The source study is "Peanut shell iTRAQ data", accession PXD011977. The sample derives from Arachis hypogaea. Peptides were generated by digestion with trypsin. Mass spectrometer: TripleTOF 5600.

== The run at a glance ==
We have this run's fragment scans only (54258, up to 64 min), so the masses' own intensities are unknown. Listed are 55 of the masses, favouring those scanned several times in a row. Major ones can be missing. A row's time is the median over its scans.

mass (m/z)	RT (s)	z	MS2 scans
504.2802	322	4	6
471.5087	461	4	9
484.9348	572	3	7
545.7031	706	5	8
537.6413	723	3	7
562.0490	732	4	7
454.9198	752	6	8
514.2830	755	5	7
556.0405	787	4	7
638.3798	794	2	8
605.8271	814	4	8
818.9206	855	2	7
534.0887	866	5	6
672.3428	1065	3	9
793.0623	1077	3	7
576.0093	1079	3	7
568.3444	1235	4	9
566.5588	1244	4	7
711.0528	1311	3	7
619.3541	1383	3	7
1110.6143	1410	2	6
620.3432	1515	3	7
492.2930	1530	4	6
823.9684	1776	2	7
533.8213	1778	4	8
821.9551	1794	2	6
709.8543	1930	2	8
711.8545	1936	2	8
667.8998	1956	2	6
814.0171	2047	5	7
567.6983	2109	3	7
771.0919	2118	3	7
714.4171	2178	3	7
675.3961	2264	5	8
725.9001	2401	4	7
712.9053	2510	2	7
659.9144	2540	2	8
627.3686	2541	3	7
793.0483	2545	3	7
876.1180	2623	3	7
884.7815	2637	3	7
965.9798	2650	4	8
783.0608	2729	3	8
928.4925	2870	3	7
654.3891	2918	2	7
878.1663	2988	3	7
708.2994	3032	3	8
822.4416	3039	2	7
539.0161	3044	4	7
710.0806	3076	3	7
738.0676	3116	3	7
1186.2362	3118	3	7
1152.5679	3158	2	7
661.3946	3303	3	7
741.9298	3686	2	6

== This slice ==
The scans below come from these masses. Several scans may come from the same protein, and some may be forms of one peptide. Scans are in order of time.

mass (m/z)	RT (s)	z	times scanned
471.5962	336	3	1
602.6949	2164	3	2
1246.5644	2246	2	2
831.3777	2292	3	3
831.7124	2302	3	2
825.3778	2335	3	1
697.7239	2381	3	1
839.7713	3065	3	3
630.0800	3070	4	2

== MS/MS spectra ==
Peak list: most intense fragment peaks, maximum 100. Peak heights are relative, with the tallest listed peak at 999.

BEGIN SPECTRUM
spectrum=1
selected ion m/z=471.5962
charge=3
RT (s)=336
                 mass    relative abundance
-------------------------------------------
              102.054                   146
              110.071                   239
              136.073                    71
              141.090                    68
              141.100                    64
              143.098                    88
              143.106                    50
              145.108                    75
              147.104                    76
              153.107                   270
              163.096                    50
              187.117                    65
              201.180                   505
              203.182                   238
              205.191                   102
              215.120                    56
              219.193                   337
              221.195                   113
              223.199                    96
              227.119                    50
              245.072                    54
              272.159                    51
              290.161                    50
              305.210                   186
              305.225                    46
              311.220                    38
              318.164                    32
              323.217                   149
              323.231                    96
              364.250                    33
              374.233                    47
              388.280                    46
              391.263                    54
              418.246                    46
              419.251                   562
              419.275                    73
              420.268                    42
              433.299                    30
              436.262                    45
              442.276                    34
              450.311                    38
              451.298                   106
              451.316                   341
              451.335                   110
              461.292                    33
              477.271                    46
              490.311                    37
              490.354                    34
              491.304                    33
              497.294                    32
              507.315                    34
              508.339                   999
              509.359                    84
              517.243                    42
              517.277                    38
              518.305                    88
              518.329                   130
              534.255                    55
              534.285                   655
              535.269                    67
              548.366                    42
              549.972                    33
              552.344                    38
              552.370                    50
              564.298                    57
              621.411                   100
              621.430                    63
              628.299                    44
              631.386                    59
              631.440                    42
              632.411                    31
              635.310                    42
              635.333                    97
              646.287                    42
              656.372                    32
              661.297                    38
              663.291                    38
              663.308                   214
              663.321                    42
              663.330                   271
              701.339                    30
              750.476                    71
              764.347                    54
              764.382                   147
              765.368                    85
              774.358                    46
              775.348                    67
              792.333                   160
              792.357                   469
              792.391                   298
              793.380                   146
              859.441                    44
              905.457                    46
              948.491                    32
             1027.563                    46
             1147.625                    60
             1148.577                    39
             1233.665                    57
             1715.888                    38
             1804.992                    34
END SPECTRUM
Ions assigned: 451.316 (y1), 508.339 (y2), 621.430 (y3), 311.220 (y3++), 750.476 (y4), 419.251 (b1), 534.285 (b2), 663.321 (b3), 792.357 (b4), 905.457 (b5), 491.304 (y2-NH3), 646.287 (b3-NH3), 774.358 (b4-H2O), 775.348 (b4-NH3), 391.263 (a1), 635.333 (a3), 102.054 (imm. E), 305.210 (intact tag)
Shortlist: {"(itraq8)-NDEELGK(itraq8)": "confident"}

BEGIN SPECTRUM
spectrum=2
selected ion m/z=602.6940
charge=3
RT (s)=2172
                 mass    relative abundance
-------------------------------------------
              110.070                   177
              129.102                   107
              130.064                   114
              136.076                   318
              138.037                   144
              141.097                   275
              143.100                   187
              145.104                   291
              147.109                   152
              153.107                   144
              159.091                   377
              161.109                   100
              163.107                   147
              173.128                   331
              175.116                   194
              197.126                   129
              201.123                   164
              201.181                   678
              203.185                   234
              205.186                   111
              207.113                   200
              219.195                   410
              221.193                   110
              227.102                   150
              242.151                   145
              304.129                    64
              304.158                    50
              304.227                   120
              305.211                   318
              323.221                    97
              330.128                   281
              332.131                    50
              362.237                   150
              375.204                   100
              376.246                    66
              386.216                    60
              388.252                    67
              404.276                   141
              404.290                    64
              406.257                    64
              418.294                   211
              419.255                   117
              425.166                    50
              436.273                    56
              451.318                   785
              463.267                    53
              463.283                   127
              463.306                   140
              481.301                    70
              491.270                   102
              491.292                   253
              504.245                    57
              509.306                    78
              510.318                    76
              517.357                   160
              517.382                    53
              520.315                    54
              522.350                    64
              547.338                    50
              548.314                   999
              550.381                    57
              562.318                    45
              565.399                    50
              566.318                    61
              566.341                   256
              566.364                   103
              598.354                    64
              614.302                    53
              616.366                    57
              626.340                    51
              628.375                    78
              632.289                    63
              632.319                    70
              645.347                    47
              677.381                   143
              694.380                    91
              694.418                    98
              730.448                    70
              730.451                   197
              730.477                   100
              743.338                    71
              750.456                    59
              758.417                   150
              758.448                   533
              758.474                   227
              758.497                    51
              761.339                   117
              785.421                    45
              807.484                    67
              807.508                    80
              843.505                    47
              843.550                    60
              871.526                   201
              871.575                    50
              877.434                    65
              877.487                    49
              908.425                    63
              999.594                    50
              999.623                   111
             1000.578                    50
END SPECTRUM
Ions assigned: 451.318 (y1), 566.341 (y2), 807.484 (y4), 491.292 (b1), 548.314 (b2), 758.448 (b4), 871.526 (b5), 999.594 (b6), 677.381 (y3-NH3), 520.315 (a2), 730.451 (a4), 159.091 (imm. W), 305.211 (intact tag)
Shortlist: {"(itraq8)-WGPLLQLQDK(itraq8)": "confident"}

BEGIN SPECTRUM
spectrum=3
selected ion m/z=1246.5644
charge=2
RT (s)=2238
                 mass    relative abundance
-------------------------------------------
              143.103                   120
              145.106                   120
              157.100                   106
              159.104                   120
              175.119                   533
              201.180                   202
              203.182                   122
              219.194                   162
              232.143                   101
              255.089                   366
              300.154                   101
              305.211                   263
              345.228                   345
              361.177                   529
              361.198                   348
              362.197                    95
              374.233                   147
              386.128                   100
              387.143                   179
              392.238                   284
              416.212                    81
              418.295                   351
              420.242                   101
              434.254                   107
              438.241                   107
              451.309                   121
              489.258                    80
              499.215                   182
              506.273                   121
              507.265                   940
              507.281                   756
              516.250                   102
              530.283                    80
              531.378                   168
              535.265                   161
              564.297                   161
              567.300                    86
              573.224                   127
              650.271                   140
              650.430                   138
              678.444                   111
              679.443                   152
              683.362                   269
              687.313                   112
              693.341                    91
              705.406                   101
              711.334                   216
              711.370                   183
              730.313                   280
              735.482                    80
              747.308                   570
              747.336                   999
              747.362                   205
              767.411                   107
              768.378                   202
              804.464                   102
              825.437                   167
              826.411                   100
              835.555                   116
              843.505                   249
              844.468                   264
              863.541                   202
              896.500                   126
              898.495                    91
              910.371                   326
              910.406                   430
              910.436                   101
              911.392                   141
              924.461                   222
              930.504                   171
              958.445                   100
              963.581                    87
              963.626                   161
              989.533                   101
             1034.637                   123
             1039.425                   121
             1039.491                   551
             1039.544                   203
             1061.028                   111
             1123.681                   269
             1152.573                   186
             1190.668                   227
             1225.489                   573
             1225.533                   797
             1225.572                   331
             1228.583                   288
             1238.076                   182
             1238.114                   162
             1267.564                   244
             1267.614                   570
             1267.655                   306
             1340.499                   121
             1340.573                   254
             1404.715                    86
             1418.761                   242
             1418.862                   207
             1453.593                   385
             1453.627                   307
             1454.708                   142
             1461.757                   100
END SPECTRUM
Ions assigned: 175.119 (y1), 361.177 (y3), 650.271 (y6), 747.336 (y7), 910.406 (y8), 1039.425 (y9), 1225.533 (y10), 1453.627 (y12), 392.238 (b1), 507.265 (b2), 564.297 (b3), 711.370 (b4), 768.378 (b5), 924.461 (b7), 1039.491 (b8), 1152.573 (b9), 1267.614 (b10), 730.313 (y7-NH3), 489.258 (b2-H2O), 693.341 (b4-H2O), 683.362 (a4), 305.211 (intact tag)
Shortlist: {"(itraq8)-SN(deam)GFGGVDLDWEYPSSDADR": "confident"}

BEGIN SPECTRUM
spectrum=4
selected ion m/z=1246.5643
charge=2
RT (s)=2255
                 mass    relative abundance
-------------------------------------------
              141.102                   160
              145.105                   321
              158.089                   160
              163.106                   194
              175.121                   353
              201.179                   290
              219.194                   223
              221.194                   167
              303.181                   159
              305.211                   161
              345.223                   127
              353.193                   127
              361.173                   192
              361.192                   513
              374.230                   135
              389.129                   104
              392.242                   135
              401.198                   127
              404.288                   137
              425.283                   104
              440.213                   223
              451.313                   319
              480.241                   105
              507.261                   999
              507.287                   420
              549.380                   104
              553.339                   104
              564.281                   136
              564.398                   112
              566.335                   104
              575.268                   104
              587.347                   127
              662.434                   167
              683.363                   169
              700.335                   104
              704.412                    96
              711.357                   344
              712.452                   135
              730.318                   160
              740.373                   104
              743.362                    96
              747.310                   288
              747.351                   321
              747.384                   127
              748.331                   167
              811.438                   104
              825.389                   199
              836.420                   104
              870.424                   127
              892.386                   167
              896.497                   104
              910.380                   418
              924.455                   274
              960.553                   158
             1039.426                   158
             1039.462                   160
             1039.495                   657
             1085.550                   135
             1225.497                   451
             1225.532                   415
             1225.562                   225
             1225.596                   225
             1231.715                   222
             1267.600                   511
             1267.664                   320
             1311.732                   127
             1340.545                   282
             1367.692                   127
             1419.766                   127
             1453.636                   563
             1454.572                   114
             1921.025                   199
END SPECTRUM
Same precursor as scan 3 and at about the same time. Recurring here: that scan's b2, b4, b7, b8, b10, y1, y9 and y12.
Ions assigned: 175.121 (y1), 747.310 (y7), 910.380 (y8), 1039.426 (y9), 1225.497 (y10), 1340.545 (y11), 1453.636 (y12), 392.242 (b1), 507.261 (b2), 564.281 (b3), 711.357 (b4), 825.389 (b6), 924.455 (b7), 1039.495 (b8), 1267.600 (b10), 158.089 (y1-NH3), 892.386 (y8-H2O), 683.363 (a4), 389.129 (SDAD internal), 305.211 (intact tag)
Shortlist: {"(itraq8)-SN(deam)GFGGVDLDWEYPSSDADR": "confident"}

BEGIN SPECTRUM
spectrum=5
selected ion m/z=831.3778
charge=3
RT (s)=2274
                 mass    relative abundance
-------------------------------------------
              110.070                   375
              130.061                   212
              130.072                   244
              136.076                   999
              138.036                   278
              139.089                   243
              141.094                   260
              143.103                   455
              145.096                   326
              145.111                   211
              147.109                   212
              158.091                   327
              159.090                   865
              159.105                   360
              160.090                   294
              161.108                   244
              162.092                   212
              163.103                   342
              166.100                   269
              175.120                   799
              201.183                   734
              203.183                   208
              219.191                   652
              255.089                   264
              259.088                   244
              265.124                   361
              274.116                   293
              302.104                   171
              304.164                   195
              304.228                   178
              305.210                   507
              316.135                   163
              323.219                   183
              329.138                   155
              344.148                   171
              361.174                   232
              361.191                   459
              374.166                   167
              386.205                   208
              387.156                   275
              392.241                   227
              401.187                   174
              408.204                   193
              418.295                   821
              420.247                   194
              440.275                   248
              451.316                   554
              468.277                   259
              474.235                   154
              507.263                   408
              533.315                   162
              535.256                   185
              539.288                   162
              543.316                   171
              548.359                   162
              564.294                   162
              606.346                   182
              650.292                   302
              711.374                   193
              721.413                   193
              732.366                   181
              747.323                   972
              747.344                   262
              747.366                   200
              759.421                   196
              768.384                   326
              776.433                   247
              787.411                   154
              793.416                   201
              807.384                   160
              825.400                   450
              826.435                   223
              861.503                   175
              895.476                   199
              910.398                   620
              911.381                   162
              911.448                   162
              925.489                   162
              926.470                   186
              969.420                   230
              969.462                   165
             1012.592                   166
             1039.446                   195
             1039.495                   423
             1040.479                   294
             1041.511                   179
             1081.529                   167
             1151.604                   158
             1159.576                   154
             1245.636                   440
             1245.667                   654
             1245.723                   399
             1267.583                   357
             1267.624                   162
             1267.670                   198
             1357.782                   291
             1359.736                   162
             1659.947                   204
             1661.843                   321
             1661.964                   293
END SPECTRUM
The same neutral mass as scan 4, at another charge and at about the same time. Shared peaks include scan 4's b4, b6, b8, b10, y1, y7, y8 and y9.
Ions assigned: 175.120 (y1), 747.323 (y7), 374.166 (y7++), 910.398 (y8), 1039.446 (y9), 392.241 (b1), 507.263 (b2), 564.294 (b3), 711.374 (b4), 768.384 (b5), 825.400 (b6), 1039.495 (b8), 1267.624 (b10), 158.091 (y1-NH3), 807.384 (b6-H2O), 344.148 (DLD internal), 136.076 (imm. Y), 159.090 (imm. W), 305.210 (intact tag)
Shortlist: {"(itraq8)-SN(deam)GFGGVDLDWEYPSSDADR": "confident"}

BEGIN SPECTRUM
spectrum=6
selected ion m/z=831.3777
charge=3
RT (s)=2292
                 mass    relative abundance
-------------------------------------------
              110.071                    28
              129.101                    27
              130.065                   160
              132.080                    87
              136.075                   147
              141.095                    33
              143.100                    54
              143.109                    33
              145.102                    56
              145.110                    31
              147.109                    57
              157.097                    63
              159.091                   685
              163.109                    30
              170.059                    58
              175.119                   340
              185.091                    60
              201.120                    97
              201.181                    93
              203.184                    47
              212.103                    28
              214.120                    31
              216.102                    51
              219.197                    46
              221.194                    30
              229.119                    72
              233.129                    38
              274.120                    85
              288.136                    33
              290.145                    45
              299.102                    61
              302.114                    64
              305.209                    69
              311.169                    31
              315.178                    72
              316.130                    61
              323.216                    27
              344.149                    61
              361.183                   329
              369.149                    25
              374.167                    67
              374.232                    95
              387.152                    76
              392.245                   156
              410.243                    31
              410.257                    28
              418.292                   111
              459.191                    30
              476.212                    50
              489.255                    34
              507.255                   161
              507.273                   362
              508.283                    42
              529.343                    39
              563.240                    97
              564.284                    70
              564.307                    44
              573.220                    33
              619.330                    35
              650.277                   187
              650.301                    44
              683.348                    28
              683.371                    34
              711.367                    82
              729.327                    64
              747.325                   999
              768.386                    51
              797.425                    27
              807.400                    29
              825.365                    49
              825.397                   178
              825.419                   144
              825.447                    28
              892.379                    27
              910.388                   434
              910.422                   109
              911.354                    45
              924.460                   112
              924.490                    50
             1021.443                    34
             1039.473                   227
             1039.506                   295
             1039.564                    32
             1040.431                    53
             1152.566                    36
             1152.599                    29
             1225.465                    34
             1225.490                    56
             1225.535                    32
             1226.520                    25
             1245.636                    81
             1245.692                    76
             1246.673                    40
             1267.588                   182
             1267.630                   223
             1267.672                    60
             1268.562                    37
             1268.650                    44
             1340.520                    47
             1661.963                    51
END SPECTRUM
The same precursor as scan 5 and at about the same time. The peaks in common include that scan's b5, b6, b8, b10, y1, y7, y7++ and y8.
Ions assigned: 175.119 (y1), 290.145 (y2), 361.183 (y3), 476.212 (y4), 563.240 (y5), 650.277 (y6), 747.325 (y7), 374.167 (y7++), 910.388 (y8), 1225.490 (y10), 1340.520 (y11), 392.245 (b1), 507.273 (b2), 564.284 (b3), 711.367 (b4), 768.386 (b5), 825.397 (b6), 924.460 (b7), 1039.506 (b8), 1152.599 (b9), 1267.630 (b10), 459.191 (y4-NH3), 729.327 (y7-H2O), 892.379 (y8-H2O), 489.255 (b2-H2O), 807.400 (b6-H2O), 683.371 (a4), 825.365 (p-H2O+++), 129.101 (GV-CO internal), 157.097 (GV internal), 185.091 (PS internal), 214.120 (GGV internal), 229.119 (DL internal), 274.120 (DW-CO internal), 288.136 (WE-CO internal), 302.114 (DW internal), 316.130 (WE internal), 387.152 (PSSD internal), 136.075 (imm. Y), 159.091 (imm. W)
Shortlist: {"(itraq8)-SN(deam)GFGGVDLDWEYPSSDADR": "confident"}

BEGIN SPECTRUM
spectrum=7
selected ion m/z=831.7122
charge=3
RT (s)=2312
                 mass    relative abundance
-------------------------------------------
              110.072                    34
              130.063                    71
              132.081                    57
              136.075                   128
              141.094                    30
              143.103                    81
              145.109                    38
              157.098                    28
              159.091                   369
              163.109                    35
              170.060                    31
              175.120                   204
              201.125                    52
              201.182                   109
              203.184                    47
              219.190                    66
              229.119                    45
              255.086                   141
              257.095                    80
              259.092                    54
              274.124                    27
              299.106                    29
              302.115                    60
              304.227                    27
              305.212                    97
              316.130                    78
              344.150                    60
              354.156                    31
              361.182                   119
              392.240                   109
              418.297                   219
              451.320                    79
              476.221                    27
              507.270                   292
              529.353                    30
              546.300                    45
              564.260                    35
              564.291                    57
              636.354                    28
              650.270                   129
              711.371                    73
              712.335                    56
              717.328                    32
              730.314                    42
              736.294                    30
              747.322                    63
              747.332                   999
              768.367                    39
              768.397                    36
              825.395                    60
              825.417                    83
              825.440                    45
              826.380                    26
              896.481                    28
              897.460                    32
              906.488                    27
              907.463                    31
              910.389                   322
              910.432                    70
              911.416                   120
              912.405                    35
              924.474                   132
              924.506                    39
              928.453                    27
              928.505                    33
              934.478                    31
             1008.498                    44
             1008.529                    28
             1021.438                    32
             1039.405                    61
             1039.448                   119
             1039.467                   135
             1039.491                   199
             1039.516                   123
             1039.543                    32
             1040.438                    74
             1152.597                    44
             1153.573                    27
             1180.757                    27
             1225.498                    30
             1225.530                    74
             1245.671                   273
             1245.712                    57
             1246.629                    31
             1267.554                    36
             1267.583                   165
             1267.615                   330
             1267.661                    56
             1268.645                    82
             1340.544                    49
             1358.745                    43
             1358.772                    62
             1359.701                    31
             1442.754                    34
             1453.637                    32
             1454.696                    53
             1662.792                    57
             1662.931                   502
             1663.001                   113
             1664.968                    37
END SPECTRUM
Ions assigned: 175.120 (y1), 361.182 (y3), 650.270 (y6), 747.322 (y7), 910.389 (y8), 1039.448 (y9), 1225.498 (y10), 1340.544 (y11), 1453.637 (y12), 392.240 (b1), 507.270 (b2), 564.291 (b3), 711.371 (b4), 768.397 (b5), 825.395 (b6), 924.474 (b7), 1039.491 (b8), 1152.597 (b9), 1267.615 (b10), 344.150 (y3-NH3), 730.314 (y7-NH3), 1021.438 (y9-H2O), 907.463 (b7-NH3), 896.481 (a7), 136.075 (imm. Y), 159.091 (imm. W), 305.212 (intact tag)
Shortlist: {"(itraq8)-SN(deam)GFGGVDLDWEYPSSDADR picked at isotope +1": "fairly confident"}

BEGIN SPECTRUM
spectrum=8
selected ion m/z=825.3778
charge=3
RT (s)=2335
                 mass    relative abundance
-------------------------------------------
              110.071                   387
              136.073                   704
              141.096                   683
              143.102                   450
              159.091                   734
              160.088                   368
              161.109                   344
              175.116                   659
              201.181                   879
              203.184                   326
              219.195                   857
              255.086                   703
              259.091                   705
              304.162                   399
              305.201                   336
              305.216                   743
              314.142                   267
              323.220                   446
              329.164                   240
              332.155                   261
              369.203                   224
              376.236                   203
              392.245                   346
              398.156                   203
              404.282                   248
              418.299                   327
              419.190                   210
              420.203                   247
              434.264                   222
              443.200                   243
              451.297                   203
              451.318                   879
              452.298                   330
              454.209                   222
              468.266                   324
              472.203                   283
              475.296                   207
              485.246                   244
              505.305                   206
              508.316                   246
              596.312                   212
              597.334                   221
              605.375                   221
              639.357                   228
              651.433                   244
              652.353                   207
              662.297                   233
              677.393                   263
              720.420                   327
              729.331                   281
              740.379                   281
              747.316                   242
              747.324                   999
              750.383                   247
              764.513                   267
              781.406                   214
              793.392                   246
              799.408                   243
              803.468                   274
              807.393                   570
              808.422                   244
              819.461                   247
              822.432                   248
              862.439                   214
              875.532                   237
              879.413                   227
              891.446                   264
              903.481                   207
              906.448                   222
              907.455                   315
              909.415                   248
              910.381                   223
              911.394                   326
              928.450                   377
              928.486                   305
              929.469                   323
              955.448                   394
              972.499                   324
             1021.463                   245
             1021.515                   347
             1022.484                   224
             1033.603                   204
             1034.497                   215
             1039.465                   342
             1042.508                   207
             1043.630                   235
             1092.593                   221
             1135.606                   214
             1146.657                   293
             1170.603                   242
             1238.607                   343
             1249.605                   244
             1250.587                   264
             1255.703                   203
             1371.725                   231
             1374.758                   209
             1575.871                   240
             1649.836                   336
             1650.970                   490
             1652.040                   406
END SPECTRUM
Ions assigned: 175.116 (y1), 747.324 (y7), 910.381 (y8), 392.245 (b1), 750.383 (b5), 807.393 (b6), 906.448 (b7), 1249.605 (b10), 729.331 (y7-H2O), 136.073 (imm. Y), 159.091 (imm. W)
Shortlist: {"(itraq8)-SN(-nh3)GFGGVDLDWEYPSSDADR": "doubtful"}

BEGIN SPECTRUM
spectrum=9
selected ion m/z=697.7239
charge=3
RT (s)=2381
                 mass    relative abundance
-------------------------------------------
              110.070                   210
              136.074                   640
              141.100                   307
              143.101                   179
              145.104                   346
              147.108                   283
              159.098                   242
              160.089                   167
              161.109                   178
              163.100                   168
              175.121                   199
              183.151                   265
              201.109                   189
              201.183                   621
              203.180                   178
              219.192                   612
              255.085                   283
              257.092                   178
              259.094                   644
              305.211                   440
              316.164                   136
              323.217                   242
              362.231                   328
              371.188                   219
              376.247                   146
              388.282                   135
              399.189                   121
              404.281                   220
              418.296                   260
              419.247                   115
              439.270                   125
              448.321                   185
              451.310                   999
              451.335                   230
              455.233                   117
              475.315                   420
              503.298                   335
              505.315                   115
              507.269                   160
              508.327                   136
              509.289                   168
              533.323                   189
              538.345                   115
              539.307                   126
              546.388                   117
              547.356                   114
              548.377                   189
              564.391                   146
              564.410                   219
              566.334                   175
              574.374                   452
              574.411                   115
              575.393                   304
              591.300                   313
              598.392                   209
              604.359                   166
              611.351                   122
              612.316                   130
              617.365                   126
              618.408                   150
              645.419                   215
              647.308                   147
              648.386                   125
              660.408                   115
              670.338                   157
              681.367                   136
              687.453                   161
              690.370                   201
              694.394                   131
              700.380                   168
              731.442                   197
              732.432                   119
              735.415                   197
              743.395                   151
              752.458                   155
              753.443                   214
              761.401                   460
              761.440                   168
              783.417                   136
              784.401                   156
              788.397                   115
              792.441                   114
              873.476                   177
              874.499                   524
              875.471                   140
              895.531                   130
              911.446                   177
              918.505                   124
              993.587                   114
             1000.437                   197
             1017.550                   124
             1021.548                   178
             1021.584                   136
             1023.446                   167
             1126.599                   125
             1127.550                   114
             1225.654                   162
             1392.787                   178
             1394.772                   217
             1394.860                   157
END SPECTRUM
Ions assigned: 451.310 (y1), 508.327 (y2), 753.443 (y5), 419.247 (b1), 591.300 (b3), 690.370 (b4), 761.401 (b5), 874.499 (b6), 1021.548 (b7), 1225.654 (b9), 648.386 (y4-H2O), 735.415 (y5-H2O), 743.395 (b5-H2O), 305.211 (intact tag)
Shortlist: {"(itraq8)-NGDVALFFGLSGTGK(itraq8)": "confident"}

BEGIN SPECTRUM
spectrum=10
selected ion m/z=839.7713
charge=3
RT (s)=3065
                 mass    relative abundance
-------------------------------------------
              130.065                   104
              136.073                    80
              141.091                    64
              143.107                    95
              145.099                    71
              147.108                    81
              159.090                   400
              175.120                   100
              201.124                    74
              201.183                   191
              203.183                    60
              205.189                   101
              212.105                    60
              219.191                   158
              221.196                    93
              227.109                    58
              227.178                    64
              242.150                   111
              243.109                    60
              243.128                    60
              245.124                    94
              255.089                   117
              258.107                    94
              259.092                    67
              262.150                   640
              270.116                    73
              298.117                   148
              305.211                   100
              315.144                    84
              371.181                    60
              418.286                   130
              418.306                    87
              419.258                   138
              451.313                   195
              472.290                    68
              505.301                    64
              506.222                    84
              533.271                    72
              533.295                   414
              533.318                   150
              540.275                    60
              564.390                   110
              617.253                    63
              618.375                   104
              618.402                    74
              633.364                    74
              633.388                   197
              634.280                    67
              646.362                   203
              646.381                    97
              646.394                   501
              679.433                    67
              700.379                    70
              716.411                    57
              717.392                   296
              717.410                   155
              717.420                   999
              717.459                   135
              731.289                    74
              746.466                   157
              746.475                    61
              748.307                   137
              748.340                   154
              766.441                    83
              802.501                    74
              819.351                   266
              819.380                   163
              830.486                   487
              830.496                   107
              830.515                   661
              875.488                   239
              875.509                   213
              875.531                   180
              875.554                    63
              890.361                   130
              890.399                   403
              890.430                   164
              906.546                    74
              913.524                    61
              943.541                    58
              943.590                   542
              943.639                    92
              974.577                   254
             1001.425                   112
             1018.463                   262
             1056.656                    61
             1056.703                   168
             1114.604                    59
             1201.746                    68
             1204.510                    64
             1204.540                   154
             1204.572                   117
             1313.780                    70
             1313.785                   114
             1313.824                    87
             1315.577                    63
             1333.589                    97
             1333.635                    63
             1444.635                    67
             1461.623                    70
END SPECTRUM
Ions assigned: 175.120 (y1), 262.150 (y2), 506.222 (y4), 634.280 (y5), 748.307 (y6), 819.351 (y7), 890.399 (y8), 1018.463 (y9), 1204.540 (y10), 1333.589 (y11), 1461.623 (y12), 419.258 (b1), 533.295 (b2), 646.381 (b3), 717.420 (b4), 830.496 (b5), 943.590 (b6), 1056.656 (b7), 1313.780 (b9), 245.124 (y2-NH3), 617.253 (y5-NH3), 731.289 (y6-NH3), 1001.425 (y9-NH3), 1315.577 (y11-H2O), 1444.635 (y12-NH3), 700.379 (b4-NH3), 505.301 (a2), 159.090 (imm. W), 305.211 (intact tag)
Shortlist: {"(itraq8)-NNLALLLQEWQAANQEDSR": "confident"}

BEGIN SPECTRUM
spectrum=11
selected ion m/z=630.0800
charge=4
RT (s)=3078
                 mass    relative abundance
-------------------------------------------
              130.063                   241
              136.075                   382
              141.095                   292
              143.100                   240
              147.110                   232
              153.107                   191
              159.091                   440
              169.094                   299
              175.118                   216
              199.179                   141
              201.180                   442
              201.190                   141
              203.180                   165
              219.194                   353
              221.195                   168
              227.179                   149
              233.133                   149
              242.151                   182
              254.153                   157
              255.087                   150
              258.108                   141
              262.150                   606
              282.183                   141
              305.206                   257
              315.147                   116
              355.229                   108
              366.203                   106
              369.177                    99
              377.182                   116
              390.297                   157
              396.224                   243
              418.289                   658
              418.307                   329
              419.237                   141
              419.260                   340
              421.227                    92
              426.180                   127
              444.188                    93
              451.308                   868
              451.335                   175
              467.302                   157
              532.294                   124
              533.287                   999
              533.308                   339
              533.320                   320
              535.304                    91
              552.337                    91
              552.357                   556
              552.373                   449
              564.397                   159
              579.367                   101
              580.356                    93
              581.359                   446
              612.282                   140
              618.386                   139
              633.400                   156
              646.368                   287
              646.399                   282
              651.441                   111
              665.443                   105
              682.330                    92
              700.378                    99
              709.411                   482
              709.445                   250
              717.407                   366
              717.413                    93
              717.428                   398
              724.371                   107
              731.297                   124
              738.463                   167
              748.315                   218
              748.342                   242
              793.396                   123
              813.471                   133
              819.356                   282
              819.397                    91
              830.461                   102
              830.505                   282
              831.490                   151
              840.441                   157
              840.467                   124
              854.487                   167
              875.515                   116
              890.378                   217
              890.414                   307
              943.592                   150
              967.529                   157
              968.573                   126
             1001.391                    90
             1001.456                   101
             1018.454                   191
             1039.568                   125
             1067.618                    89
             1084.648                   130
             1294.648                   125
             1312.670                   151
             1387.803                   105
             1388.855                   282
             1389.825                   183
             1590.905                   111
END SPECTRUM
The same neutral mass as scan 10, in a different charge state and at about the same time. Recurring here: that scan's b4, b5, b6, y1, y2, y6, y7 and y9.
Ions assigned: 175.118 (y1), 262.150 (y2), 377.182 (y3), 748.315 (y6), 819.356 (y7), 1018.454 (y9), 419.260 (b1), 533.308 (b2), 717.413 (b4), 830.505 (b5), 943.592 (b6), 731.297 (y6-NH3), 813.471 (b5-NH3), 618.386 (a3), 159.091 (imm. W)
Shortlist: {"(itraq8)-NNLALLLQEWQAANQEDSR": "confident"}

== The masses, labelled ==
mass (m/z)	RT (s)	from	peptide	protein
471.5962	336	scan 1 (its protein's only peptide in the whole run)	(itraq8)-NDEELGK(itraq8)	Histone H2A (A0A445A9N1) (rests on one peptide)
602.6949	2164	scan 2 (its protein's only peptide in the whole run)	(itraq8)-WGPLLQLQDK(itraq8)	Uncharacterized protein (A0A444Y998) (rests on one peptide)
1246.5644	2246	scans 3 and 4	(itraq8)-SN(deam)GFGGVDLDWEYPSSDADR	GH18 domain-containing protein (A0A445EMV1)
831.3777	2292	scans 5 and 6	(itraq8)-SN(deam)GFGGVDLDWEYPSSDADR	GH18 domain-containing protein (A0A445EMV1)
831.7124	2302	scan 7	(itraq8)-SN(deam)GFGGVDLDWEYPSSDADR picked at isotope +1	GH18 domain-containing protein (A0A445EMV1)
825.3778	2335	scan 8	(itraq8)-SN(-nh3)GFGGVDLDWEYPSSDADR (only a guess)	GH18 domain-containing protein (A0A445EMV1), if the peptide is right
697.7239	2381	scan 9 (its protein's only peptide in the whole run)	(itraq8)-NGDVALFFGLSGTGK(itraq8)	phosphoenolpyruvate carboxykinase (ATP) (A0A445BU86) (rests on one peptide)
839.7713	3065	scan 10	(itraq8)-NNLALLLQEWQAANQEDSR	GH18 domain-containing protein (A0A445EMV1)
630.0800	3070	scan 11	(itraq8)-NNLALLLQEWQAANQEDSR	GH18 domain-containing protein (A0A445EMV1)

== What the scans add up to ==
- Scans 3, 4, 5, 6, 7, 10 and 11: 2 peptides of GH18 domain-containing protein (Ahy_A01g001338, A0A445EMV1). These scans cover residues 129-167 of its 387 residues. Scan 8 may belong here too.